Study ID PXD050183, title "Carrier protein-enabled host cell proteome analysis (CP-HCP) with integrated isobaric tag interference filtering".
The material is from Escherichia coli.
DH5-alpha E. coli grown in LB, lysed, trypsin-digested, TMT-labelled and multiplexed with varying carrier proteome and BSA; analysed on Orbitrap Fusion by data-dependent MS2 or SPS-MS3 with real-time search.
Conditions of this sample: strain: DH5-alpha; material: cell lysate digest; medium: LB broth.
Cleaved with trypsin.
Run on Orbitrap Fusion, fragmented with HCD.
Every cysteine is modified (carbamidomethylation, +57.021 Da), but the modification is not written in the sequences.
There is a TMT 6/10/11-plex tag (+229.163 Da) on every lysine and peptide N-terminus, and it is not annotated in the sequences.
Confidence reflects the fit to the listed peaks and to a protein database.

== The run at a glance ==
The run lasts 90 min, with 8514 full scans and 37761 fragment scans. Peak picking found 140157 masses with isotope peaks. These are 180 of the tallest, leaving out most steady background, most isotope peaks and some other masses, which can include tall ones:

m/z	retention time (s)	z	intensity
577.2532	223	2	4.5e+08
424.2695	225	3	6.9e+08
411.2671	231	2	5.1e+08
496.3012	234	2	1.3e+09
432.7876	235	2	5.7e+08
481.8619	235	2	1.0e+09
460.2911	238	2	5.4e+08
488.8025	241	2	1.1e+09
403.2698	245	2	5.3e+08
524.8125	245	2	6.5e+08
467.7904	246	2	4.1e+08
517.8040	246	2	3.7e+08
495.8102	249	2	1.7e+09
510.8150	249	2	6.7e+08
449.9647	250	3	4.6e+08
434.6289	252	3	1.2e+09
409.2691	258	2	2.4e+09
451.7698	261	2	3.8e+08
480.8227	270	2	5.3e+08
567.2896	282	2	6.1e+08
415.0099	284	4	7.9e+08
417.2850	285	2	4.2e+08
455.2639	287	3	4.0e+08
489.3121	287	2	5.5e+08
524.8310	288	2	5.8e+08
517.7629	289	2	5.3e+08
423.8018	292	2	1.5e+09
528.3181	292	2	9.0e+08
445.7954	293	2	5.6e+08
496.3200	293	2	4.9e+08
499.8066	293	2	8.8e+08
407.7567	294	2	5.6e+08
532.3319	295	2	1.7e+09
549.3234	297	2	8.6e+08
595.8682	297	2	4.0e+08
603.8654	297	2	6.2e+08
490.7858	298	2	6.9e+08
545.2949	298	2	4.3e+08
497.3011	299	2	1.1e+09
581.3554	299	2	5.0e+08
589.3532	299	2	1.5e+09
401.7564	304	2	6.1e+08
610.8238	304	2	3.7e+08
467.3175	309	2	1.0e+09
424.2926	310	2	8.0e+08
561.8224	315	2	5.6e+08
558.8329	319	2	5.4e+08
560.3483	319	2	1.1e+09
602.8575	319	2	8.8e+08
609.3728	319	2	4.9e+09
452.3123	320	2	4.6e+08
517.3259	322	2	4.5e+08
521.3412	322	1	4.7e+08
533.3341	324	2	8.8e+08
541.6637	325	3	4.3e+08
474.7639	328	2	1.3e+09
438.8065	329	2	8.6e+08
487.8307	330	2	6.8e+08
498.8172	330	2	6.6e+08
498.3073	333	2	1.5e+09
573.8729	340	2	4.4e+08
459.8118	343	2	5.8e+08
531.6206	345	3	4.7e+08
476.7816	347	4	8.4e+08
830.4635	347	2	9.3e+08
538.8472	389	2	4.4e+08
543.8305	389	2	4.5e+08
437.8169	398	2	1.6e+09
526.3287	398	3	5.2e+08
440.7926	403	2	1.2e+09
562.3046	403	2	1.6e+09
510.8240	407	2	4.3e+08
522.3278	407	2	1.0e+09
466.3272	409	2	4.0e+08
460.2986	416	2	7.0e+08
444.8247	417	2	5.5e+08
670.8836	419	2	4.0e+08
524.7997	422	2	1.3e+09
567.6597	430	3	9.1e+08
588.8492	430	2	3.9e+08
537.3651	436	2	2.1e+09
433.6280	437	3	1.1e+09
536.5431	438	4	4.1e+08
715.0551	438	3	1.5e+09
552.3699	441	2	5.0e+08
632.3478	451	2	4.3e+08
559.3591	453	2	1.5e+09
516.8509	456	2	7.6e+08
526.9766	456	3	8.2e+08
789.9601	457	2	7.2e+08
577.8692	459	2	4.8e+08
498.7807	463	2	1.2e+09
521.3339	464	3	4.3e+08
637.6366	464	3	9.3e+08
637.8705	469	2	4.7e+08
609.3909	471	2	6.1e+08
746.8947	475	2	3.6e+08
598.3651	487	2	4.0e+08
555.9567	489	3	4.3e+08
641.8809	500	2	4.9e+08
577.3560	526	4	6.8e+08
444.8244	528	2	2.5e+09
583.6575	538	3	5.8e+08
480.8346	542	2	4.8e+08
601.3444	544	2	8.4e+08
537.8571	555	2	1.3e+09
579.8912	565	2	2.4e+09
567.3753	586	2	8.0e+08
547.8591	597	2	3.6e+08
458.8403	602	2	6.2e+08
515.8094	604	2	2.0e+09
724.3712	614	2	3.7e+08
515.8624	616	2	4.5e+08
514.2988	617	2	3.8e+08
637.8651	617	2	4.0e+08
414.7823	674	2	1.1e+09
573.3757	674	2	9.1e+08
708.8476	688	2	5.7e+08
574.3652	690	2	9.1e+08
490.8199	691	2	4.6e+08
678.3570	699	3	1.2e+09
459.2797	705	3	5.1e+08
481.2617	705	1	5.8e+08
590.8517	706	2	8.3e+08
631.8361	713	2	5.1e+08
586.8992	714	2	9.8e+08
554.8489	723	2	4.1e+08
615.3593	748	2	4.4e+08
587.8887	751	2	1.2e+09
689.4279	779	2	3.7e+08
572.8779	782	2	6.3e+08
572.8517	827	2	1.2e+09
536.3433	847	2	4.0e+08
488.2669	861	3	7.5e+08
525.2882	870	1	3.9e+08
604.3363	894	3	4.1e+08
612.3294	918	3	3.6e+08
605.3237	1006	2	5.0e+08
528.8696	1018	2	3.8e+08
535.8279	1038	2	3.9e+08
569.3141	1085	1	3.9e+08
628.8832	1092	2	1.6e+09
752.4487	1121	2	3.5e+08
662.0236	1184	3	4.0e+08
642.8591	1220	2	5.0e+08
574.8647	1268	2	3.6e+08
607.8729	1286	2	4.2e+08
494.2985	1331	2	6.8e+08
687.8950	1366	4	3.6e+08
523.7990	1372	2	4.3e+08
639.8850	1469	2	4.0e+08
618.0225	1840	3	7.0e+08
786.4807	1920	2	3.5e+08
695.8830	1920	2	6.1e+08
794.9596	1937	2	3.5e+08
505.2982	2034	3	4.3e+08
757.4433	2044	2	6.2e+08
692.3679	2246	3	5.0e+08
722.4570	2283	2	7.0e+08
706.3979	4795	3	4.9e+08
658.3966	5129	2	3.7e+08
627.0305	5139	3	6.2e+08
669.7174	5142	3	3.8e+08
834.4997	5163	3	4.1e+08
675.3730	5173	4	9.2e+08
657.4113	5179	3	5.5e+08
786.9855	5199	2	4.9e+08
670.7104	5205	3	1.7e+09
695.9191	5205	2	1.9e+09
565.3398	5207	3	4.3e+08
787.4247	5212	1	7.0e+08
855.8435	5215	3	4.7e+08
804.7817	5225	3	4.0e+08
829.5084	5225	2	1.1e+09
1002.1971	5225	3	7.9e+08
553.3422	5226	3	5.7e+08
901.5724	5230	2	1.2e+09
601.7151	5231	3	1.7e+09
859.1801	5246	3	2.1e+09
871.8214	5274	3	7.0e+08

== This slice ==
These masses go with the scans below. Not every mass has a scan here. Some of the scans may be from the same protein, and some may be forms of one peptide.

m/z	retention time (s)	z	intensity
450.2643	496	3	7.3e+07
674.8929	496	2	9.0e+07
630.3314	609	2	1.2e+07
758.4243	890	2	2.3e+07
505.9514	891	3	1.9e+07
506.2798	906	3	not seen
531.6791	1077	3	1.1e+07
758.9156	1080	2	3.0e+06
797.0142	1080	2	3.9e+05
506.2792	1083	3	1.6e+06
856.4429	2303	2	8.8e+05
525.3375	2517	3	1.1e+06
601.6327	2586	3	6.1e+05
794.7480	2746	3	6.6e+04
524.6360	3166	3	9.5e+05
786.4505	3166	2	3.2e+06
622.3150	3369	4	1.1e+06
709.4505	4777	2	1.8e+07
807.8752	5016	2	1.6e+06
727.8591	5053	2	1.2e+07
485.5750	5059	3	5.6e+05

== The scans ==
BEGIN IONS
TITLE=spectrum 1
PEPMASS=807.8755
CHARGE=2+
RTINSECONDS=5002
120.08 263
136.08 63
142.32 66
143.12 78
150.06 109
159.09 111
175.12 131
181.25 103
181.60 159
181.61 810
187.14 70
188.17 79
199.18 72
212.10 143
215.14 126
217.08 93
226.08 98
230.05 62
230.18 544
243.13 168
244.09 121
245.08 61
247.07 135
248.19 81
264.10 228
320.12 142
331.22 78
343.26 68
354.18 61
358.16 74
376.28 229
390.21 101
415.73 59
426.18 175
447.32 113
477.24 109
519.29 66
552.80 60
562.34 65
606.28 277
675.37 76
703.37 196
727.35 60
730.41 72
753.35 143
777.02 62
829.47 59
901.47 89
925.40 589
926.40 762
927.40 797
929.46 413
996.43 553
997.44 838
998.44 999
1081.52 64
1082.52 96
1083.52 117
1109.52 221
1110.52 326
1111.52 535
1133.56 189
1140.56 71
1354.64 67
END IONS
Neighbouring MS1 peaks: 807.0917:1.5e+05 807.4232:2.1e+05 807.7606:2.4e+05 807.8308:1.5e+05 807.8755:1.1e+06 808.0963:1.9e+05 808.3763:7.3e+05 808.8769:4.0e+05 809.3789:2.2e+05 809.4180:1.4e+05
Peak identities:
* 150.06 = y1
* 264.10 = y2
* 390.21 = b1
* 477.24 = b2
* 606.28 = b3
* 753.35 = b4
* 925.40 = b6
* 996.43 = b7
* 1109.52 = b8
* 247.07 = y2-NH3
* 1081.52 = a8
* 244.09 = internal GDA
* 320.12 = internal FGD
* 120.08 = imm. F
Best hit: CSEFGDAIIENM
How sure: 99%
Runners-up: none in contention
Protein: Isocitrate dehydrogenase [NADP] (icd, P08200)

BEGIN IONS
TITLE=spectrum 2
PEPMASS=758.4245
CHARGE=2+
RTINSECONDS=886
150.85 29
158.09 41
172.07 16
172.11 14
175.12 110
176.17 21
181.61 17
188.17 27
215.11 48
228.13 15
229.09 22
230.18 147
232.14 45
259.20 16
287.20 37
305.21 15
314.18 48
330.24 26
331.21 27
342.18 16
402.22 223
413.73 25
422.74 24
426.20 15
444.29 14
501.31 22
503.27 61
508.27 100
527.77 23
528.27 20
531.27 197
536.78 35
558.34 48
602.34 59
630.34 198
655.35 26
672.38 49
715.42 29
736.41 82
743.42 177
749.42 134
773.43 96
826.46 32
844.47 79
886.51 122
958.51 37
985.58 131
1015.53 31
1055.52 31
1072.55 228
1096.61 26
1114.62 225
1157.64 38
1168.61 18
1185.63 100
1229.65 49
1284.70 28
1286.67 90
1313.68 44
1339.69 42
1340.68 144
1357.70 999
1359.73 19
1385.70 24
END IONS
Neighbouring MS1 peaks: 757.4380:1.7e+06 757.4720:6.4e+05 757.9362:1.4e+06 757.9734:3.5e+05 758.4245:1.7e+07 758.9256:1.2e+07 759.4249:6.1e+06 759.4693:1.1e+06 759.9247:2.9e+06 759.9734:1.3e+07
Peak identities:
* 175.12 = y1
* 232.14 = y2
* 331.21 = y3
* 444.29 = y4
* 501.31 = y5
* 558.34 = y6
* 672.38 = y7
* 773.43 = y8
* 886.51 = y9
* 985.58 = y10
* 1114.62 = y11
* 1229.65 = y12
* 531.27 = b3
* 630.34 = b4
* 743.42 = b5
* 844.47 = b6
* 958.51 = b7
* 1015.53 = b8
* 1072.55 = b9
* 1185.63 = b10
* 1284.70 = b11
* 158.09 = y1-NH3
* 215.11 = y2-NH3
* 314.18 = y3-NH3
* 655.35 = y7-NH3
* 1096.61 = y11-H2O
* 826.46 = b6-H2O
* 1055.52 = b9-NH3
* 1168.61 = b10-NH3
* 1157.64 = a10
* 749.42 = precursor-H2O²⁺
* 172.07 = internal NG
* 228.13 = internal GGL
* 229.09 = internal NGG
* 342.18 = internal NGGL
Best hit: GDEVLTNGGLVGR
How sure: 99%
Runners-up: none in contention
Protein: Sec translocon accessory complex subunit YajC (yajC, P0ADZ9)

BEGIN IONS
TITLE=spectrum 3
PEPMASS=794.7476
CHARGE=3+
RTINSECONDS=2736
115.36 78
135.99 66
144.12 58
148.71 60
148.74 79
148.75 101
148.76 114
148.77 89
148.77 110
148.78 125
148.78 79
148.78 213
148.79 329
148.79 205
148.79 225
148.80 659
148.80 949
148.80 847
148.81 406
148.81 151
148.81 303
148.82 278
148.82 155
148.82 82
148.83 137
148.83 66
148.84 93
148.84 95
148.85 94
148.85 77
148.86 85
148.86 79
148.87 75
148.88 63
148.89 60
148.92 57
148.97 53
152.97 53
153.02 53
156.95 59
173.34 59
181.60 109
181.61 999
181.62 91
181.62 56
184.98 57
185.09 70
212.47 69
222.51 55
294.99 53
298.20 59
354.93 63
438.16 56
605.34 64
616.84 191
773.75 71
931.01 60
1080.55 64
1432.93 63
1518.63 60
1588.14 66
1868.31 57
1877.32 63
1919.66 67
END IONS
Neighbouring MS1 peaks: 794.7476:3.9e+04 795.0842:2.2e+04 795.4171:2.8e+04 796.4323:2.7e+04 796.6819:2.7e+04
Peak identities: nothing assigned
Best hit: no reliable match

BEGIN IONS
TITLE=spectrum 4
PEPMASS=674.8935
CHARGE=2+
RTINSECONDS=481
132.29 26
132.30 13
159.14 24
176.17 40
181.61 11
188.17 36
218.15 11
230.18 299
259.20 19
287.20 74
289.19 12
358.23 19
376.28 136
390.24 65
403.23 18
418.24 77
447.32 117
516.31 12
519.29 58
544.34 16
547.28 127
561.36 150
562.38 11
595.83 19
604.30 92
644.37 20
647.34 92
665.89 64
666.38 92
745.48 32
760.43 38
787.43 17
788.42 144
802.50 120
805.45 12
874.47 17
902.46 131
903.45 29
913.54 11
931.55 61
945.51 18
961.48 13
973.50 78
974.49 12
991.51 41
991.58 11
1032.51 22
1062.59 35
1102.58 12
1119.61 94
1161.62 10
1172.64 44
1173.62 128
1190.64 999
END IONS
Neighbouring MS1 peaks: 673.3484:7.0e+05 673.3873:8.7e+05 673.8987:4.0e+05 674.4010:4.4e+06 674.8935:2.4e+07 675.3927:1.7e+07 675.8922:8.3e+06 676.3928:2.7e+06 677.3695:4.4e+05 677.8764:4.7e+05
Peak identities:
* 376.28 = y1
* 447.32 = y2
* 561.36 = y3
* 745.48 = y5
* 802.50 = y6
* 931.55 = y7
* 1062.59 = y8
* 287.20 = b1
* 418.24 = b2
* 547.28 = b3
* 604.30 = b4
* 788.42 = b6
* 902.46 = b7
* 973.50 = b8
* 544.34 = y3-NH3
* 913.54 = y7-H2O
* 259.20 = a1
* 390.24 = a2
* 519.29 = a3
* 760.43 = a6
* 874.47 = a7
* 945.51 = a8
* 665.89 = precursor-H2O²⁺
* 666.38 = precursor-NH3²⁺
Best hit: GMEGAINAK
How sure: 99%
Runners-up: none in contention
Protein: Isocitrate dehydrogenase [NADP] (icd, P08200)

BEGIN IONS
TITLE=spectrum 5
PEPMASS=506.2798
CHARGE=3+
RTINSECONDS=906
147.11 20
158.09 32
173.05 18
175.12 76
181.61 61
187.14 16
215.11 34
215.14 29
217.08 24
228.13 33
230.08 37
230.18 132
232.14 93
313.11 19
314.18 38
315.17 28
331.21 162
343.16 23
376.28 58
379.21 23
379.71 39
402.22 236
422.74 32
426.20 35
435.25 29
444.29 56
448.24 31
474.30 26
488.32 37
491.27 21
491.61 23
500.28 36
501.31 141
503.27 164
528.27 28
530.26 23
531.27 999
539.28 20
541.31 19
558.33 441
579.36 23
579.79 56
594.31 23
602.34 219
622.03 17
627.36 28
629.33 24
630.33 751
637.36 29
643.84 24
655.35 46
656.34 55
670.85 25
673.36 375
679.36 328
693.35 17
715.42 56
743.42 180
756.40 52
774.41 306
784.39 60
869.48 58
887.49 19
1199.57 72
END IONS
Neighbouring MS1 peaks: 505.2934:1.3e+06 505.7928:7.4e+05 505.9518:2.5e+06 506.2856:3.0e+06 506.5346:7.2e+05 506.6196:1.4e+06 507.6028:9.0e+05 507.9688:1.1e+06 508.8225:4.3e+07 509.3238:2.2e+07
Against scan 2, this peptide measures about 0.98 Da heavier. Recurring here: scan 2's b4, b5, y1, y2, y3, y4, y5 and y6. Moved by the same mass: that scan's y7 to 673.36, y8 to 774.41, y9 to 887.49.
Peak identities:
* 175.12 = y1
* 232.14 = y2
* 331.21 = y3
* 444.29 = y4
* 501.31 = y5
* 558.33 = y6
* 673.36 = y7
* 774.41 = y8
* 887.49 = y9
* 630.33 = b4
* 743.42 = b5
* 158.09 = y1-NH3
* 215.11 = y2-NH3
* 314.18 = y3-NH3
* 541.31 = y6-NH3
* 656.34 = y7-NH3
* 756.40 = y8-H2O
* 869.48 = y9-H2O
* 435.25 = y9-H2O²⁺
* 500.28 = precursor-H2O³⁺
* 173.05 = internal N[Deamidated]G
* 187.14 = internal LT-CO
* 215.14 = internal LT
* 217.08 = internal TN[Deamidated]
* 228.13 = internal GGL
* 230.08 = internal N[Deamidated]GG
* 343.16 = internal N[Deamidated]GGL
Best hit: GDEVLTN[Deamidated]GGLVGR
How sure: 99%
Runners-up: none in contention
Protein: Sec translocon accessory complex subunit YajC (yajC, P0ADZ9)

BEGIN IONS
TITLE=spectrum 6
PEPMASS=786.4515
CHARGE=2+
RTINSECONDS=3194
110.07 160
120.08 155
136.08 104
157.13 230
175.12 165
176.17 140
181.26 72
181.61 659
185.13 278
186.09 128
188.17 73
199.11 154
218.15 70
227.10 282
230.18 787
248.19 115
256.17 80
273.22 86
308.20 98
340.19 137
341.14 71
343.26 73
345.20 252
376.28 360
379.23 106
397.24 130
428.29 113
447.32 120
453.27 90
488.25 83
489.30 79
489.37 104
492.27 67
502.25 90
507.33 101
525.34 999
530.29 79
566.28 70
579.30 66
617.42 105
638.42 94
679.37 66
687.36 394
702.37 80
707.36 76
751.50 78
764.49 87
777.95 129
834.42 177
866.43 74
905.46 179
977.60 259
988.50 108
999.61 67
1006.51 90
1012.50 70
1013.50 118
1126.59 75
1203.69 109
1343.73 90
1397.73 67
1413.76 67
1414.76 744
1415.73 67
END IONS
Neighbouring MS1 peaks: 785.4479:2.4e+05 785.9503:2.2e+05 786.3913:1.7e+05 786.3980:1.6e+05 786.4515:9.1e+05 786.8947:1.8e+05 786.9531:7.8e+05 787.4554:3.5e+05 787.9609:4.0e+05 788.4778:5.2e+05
Peak identities:
* 376.28 = y1
* 447.32 = y2
* 617.42 = y4
* 764.49 = y5
* 345.20 = b1
* 492.27 = b2
* 579.30 = b3
* 707.36 = b4
* 1012.50 = b7
* 679.37 = a4
* 777.95 = precursor-NH3²⁺
* 120.08 = imm. F
Best hit: DFSQTFGLAK
How sure: 90%
Runners-up: none in contention
Protein: Uncharacterized protein YhcO (yhcO, P64618)

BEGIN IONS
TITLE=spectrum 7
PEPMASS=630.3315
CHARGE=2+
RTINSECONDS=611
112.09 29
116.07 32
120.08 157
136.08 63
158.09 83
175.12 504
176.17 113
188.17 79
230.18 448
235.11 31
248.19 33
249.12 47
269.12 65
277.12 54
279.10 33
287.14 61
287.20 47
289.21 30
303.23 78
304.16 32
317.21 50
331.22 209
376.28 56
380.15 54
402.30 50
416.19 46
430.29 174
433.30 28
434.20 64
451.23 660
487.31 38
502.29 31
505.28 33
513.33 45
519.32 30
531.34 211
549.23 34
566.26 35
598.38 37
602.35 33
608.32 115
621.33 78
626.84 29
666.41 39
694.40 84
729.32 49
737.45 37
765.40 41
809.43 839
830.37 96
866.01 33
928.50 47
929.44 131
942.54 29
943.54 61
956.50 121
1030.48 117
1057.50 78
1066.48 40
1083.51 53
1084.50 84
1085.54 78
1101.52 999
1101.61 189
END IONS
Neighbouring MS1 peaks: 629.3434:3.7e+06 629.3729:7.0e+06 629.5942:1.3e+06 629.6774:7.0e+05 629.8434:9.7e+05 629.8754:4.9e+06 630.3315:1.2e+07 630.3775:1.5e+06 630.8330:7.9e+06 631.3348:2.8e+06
Peak identities:
* 175.12 = y1
* 304.16 = y2
* 451.23 = y3
* 566.26 = y4
* 729.32 = y5
* 830.37 = y6
* 929.44 = y7
* 331.22 = b1
* 430.29 = b2
* 531.34 = b3
* 694.40 = b4
* 809.43 = b5
* 956.50 = b6
* 1085.54 = b7
* 158.09 = y1-NH3
* 287.14 = y2-NH3
* 434.20 = y3-NH3
* 549.23 = y4-NH3
* 513.33 = b3-H2O
* 402.30 = a2
* 666.41 = a4
* 928.50 = a6
* 621.33 = precursor-H2O²⁺
* 249.12 = internal FE-CO
* 277.12 = internal FE
* 279.10 = internal YD
* 380.15 = internal TYD
* 112.09 = imm. R-NH3
* 120.08 = imm. F
* 136.08 = imm. Y
Best hit: TVTYDFER
How sure: 99%
Runners-up: none in contention
Protein: Isocitrate dehydrogenase [NADP] (icd, P08200)

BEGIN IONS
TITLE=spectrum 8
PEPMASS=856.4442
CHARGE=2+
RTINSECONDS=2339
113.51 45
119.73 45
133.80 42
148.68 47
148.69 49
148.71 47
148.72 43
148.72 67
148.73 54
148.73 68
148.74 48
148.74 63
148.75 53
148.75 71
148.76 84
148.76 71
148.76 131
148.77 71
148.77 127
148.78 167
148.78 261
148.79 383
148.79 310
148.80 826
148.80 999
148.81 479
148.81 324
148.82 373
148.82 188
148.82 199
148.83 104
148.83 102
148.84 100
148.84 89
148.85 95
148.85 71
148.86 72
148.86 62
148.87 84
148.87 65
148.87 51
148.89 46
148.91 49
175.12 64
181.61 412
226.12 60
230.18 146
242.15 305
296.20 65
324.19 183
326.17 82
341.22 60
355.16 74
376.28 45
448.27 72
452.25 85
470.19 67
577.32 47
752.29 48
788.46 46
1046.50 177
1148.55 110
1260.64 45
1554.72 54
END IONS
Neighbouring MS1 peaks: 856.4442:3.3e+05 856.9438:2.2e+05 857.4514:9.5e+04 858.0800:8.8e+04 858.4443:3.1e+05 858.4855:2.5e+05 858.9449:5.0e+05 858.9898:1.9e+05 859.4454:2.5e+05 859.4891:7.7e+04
Peak identities: nothing assigned
Best hit: not identified

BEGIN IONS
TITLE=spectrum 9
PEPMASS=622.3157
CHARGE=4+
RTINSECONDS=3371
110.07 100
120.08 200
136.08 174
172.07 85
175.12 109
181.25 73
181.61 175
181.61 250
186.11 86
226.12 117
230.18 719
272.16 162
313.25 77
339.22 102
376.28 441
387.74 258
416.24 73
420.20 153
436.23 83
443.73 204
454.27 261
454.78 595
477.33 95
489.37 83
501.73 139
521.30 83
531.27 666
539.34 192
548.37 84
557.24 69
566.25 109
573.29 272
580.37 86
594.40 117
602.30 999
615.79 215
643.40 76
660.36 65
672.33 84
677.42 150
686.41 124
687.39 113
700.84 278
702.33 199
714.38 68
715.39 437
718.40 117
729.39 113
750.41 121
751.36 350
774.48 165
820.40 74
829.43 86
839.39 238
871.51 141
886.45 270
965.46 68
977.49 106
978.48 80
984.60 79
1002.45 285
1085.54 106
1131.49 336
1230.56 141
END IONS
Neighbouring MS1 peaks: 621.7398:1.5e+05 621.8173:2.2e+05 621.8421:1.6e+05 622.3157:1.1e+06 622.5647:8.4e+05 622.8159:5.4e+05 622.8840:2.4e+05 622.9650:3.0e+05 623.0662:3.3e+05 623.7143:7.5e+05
Peak identities:
* 175.12 = y1
* 436.23 = y3
* 573.29 = y4
* 702.33 = y5
* 839.39 = y6
* 420.20 = y6²⁺
* 1002.45 = y7
* 501.73 = y7²⁺
* 1131.49 = y8
* 566.25 = y8²⁺
* 1230.56 = y9
* 615.79 = y9²⁺
* 672.33 = y10²⁺
* 700.84 = y11²⁺
* 751.36 = y12²⁺
* 978.48 = y17²⁺
* 715.39 = b5
* 829.43 = b6
* 886.45 = b7
* 557.24 = y8-H2O²⁺
* 820.40 = y14-H2O²⁺
* 172.07 = internal NG
* 272.16 = internal TGL
* 110.07 = imm. H
* 120.08 = imm. F
* 136.08 = imm. Y
Best hit: ADDALNGVTGLVEYHEHFNR
How sure: 99%
Runners-up: none in contention
Protein: Uncharacterized N-acetyltransferase YhbS (yhbS, P63419)

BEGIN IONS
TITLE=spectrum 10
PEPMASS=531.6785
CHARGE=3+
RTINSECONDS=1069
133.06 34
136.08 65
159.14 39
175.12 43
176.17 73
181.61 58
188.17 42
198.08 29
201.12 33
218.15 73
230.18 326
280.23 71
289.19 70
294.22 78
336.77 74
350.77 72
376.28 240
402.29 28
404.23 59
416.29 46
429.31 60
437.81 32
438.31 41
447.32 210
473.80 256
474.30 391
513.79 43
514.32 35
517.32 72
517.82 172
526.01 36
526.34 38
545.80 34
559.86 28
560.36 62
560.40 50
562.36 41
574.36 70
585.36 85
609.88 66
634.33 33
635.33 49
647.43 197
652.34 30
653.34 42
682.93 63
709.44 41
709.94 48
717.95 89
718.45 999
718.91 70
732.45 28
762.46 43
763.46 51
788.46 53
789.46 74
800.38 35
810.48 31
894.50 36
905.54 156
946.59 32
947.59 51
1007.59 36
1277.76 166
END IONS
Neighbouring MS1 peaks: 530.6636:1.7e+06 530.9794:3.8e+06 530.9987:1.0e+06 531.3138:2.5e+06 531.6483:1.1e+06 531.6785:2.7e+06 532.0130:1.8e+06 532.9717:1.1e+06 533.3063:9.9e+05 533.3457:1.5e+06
Peak identities:
* 376.28 = y1
* 447.32 = y2
* 560.40 = y3
* 647.43 = y4
* 762.46 = y5
* 294.22 = b1²⁺
* 350.77 = b2²⁺
* 416.29 = b3²⁺
* 946.59 = b4
* 473.80 = b4²⁺
* 517.32 = b5²⁺
* 429.31 = y2-H2O
* 526.01 = precursor-NH3³⁺
* 526.34 = precursor-NH3³⁺+i
Best hit: KLMDSIAK
How sure: 99%
Runners-up: none in contention
Protein: Sec translocon accessory complex subunit YajC (yajC, P0ADZ9)

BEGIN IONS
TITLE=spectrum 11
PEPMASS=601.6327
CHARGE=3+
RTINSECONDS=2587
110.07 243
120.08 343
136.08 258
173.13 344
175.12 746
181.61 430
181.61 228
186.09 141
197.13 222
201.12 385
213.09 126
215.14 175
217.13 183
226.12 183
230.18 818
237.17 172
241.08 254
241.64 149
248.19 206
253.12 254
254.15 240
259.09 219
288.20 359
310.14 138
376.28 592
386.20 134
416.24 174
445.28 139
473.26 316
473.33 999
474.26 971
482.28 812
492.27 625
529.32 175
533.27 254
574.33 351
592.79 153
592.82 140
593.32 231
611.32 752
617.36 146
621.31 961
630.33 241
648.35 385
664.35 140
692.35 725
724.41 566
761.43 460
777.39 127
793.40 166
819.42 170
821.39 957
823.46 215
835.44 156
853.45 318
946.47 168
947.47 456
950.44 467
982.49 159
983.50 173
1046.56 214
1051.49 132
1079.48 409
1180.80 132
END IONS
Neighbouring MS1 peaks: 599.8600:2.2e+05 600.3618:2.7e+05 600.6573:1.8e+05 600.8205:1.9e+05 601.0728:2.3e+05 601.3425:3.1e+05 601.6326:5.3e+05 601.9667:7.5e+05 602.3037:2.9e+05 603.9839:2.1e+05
Peak identities:
* 175.12 = y1
* 288.20 = y2
* 482.28 = y4
* 241.64 = y4²⁺
* 611.32 = y5
* 724.41 = y6
* 853.45 = y7
* 982.49 = y8
* 492.27 = b2
* 621.31 = b3
* 692.35 = b4
* 821.39 = b5
* 950.44 = b6
* 1079.48 = b7
* 835.44 = y7-H2O
* 593.32 = a3
* 664.35 = a4
* 241.08 = internal EE-H2O
* 259.09 = internal EE
* 110.07 = imm. H
* 120.08 = imm. F
* 983.50 = y8+i
Best hit: FDEAEEELEGHLR
How sure: 99%
Runners-up: none in contention
Protein: Uncharacterized protein YhcO (yhcO, P64618)

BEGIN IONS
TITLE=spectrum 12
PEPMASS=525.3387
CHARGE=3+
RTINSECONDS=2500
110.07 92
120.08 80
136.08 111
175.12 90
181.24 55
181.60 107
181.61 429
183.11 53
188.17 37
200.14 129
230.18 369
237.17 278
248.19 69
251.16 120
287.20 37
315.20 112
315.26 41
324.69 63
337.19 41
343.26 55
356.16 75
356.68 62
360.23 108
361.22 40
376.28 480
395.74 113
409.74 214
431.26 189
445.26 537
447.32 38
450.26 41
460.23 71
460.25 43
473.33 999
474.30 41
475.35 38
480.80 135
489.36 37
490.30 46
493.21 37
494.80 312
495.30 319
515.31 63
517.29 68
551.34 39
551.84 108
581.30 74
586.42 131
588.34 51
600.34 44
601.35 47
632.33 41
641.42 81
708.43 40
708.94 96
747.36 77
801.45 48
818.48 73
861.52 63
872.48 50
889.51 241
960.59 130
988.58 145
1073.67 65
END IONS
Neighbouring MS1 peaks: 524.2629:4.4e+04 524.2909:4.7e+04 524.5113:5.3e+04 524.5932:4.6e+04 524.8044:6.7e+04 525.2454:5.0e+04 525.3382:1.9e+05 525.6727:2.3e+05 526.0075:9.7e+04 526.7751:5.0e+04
Peak identities:
* 376.28 = y1
* 473.33 = y2
* 237.17 = y2²⁺
* 586.42 = y3
* 251.16 = b2²⁺
* 324.69 = b3²⁺
* 818.48 = b5
* 409.74 = b5²⁺
* 889.51 = b6
* 445.26 = b6²⁺
* 988.58 = b7
* 494.80 = b7²⁺
* 551.34 = b8²⁺
* 801.45 = b5-NH3
* 872.48 = b6-NH3
* 861.52 = a6
* 960.59 = a7
* 120.08 = imm. F
* 495.30 = b7²⁺+i
Best hit: RDFVAAVLPK
How sure: 99%
Runners-up: none in contention
Protein: Sec translocon accessory complex subunit YajC (yajC, P0ADZ9)

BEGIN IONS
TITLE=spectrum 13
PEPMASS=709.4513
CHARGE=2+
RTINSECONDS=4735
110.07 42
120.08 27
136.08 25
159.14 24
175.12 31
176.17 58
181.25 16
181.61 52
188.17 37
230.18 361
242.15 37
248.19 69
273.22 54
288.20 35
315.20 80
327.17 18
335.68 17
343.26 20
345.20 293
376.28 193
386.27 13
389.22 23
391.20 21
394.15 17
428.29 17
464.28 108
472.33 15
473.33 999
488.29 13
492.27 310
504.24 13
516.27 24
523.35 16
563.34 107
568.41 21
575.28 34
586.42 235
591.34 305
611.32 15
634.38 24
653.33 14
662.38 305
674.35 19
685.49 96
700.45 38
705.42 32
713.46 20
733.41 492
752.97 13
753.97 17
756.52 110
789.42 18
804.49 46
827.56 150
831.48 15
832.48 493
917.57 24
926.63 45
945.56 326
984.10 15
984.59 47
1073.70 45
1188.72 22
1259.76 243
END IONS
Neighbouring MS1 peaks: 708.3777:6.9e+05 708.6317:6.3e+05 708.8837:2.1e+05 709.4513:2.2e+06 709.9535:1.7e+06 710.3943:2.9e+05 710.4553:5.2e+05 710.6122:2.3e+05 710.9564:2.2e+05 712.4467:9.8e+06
Against scan 12, the neutral mass is about 156.11 Da lighter. Recurring here: that scan's y1, y2 and y3. Moved by the same mass: that scan's b5 to 662.38 (b4 here), b6 to 733.41 (b5 here), b7 to 832.48 (b6 here).
Peak identities:
* 376.28 = y1
* 473.33 = y2
* 586.42 = y3
* 685.49 = y4
* 756.52 = y5
* 827.56 = y6
* 926.63 = y7
* 1073.70 = y8
* 345.20 = b1
* 492.27 = b2
* 591.34 = b3
* 662.38 = b4
* 733.41 = b5
* 832.48 = b6
* 945.56 = b7
* 568.41 = y3-H2O
* 464.28 = a2
* 563.34 = a3
* 634.38 = a4
* 705.42 = a5
* 804.49 = a6
* 917.57 = a7
* 700.45 = precursor-H2O²⁺
* 242.15 = internal VAA
* 120.08 = imm. F
Best hit: DFVAAVLPK
How sure: 99%
Runners-up: none in contention
Protein: Sec translocon accessory complex subunit YajC (yajC, P0ADZ9)

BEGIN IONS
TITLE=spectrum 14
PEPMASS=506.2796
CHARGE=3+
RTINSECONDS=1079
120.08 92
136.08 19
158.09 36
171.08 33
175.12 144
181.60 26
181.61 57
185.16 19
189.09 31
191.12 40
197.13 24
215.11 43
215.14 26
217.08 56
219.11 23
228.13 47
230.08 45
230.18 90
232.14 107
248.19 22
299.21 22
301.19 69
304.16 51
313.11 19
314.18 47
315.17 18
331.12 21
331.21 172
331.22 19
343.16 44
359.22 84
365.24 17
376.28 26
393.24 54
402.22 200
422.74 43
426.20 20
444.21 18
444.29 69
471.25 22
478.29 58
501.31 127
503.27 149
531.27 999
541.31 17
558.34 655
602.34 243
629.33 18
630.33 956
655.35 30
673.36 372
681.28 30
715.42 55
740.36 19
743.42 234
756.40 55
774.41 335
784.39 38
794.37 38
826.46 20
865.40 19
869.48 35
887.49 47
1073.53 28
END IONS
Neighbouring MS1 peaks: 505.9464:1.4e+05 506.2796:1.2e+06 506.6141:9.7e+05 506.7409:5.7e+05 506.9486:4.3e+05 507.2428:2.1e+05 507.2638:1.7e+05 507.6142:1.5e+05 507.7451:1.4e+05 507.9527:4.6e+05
The same precursor as scan 5, but 3 min later. Shared peaks include that scan's y2, y3, y4, y5, y6, y7, y8 and y9.
Peak identities:
* 175.12 = y1
* 232.14 = y2
* 331.21 = y3
* 444.29 = y4
* 501.31 = y5
* 558.34 = y6
* 673.36 = y7
* 774.41 = y8
* 887.49 = y9
* 630.33 = b4
* 743.42 = b5
* 1073.53 = b9
* 158.09 = y1-NH3
* 215.11 = y2-NH3
* 314.18 = y3-NH3
* 541.31 = y6-NH3
* 756.40 = y8-H2O
* 869.48 = y9-H2O
* 826.46 = b6-H2O
* 189.09 = internal TN[Deamidated]-CO
* 197.13 = internal LT-H2O
* 215.14 = internal LT
* 217.08 = internal TN[Deamidated]
* 228.13 = internal GGL
* 230.08 = internal N[Deamidated]GG
* 331.12 = internal TN[Deamidated]GG
* 343.16 = internal N[Deamidated]GGL
Best hit: GDEVLTN[Deamidated]GGLVGR
How sure: 99%
Runners-up: none in contention
Protein: Sec translocon accessory complex subunit YajC (yajC, P0ADZ9)

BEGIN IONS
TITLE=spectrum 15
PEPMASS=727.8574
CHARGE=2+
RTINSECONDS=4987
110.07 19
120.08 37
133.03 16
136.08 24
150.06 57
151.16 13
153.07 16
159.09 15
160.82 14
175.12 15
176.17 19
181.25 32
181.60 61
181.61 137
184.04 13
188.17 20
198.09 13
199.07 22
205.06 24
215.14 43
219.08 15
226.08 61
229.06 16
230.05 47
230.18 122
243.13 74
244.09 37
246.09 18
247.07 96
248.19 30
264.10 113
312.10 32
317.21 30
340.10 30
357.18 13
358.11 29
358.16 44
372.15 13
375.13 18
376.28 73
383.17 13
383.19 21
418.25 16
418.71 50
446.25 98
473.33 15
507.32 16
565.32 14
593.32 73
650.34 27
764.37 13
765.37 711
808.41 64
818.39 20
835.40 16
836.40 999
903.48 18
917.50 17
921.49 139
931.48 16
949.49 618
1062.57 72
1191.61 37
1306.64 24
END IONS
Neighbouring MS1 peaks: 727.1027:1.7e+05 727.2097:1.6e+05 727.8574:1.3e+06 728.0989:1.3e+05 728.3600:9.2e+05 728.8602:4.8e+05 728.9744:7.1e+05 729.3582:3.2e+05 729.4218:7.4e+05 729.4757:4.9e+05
Compared with scan 1, this peptide measures about 160.04 Da lighter. The peaks in common include scan 1's y1 and y2. Shifted by that mass: that scan's b2 to 317.21 (b1 here), b3 to 446.25 (b2 here), b4 to 593.32 (b3 here), b6 to 765.37 (b5 here), b7 to 836.40 (b6 here).
Peak identities:
* 150.06 = y1
* 264.10 = y2
* 317.21 = b1
* 446.25 = b2
* 593.32 = b3
* 650.34 = b4
* 765.37 = b5
* 836.40 = b6
* 949.49 = b7
* 1062.57 = b8
* 1191.61 = b9
* 246.09 = y2-H2O
* 247.07 = y2-NH3
* 375.13 = y3-H2O
* 818.39 = b6-H2O
* 931.48 = b7-H2O
* 418.25 = a2
* 565.32 = a3
* 808.41 = a6
* 921.49 = a7
* 215.14 = internal IE-CO
* 226.08 = internal EN-H2O
* 243.13 = internal IE
* 244.09 = internal EN
* 357.18 = internal IEN
* 120.08 = imm. F
Best hit: SEFGDAIIENM
How sure: 99%
Runners-up: none in contention
Protein: Isocitrate dehydrogenase [NADP] (icd, P08200)

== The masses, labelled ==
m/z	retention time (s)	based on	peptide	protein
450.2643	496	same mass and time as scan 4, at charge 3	GMEGAINAK	icd
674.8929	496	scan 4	GMEGAINAK	icd
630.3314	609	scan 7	TVTYDFER	icd
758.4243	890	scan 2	GDEVLTNGGLVGR	yajC
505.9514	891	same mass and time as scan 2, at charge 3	GDEVLTNGGLVGR	yajC
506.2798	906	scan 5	GDEVLTN[Deamidated]GGLVGR	yajC
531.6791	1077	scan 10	KLMDSIAK	yajC
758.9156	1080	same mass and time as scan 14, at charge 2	GDEVLTN[Deamidated]GGLVGR	yajC
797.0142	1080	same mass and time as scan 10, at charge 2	KLMDSIAK	yajC
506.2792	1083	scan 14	GDEVLTN[Deamidated]GGLVGR	yajC
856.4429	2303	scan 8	no label	-
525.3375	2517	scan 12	RDFVAAVLPK	yajC
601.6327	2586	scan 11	FDEAEEELEGHLR	yhcO
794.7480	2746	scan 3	no label	-
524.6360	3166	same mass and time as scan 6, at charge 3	DFSQTFGLAK	yhcO
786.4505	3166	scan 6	DFSQTFGLAK	yhcO
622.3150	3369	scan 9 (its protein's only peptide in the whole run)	ADDALNGVTGLVEYHEHFNR	yhbS (rests on one peptide)
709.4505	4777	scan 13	DFVAAVLPK	yajC
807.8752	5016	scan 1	CSEFGDAIIENM	icd
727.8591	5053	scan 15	SEFGDAIIENM	icd
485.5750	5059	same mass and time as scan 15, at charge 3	SEFGDAIIENM	icd

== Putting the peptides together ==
- Scans 1, 4, 7 and 15: 4 peptides of Isocitrate dehydrogenase [NADP] (icd, P08200). These scans cover residues 379-395 and 405-416 of its 416 residues.
- Scans 2, 5, 10, 12, 13 and 14: 4 peptides of Sec translocon accessory complex subunit YajC (yajC, P0ADZ9). These scans cover residues 51-71 and 95-104 of its 110 residues.
- Scans 6 and 11: 2 peptides of Uncharacterized protein YhcO (yhcO, P64618). These scans cover residues 20-29 and 73-85 of its 90 residues.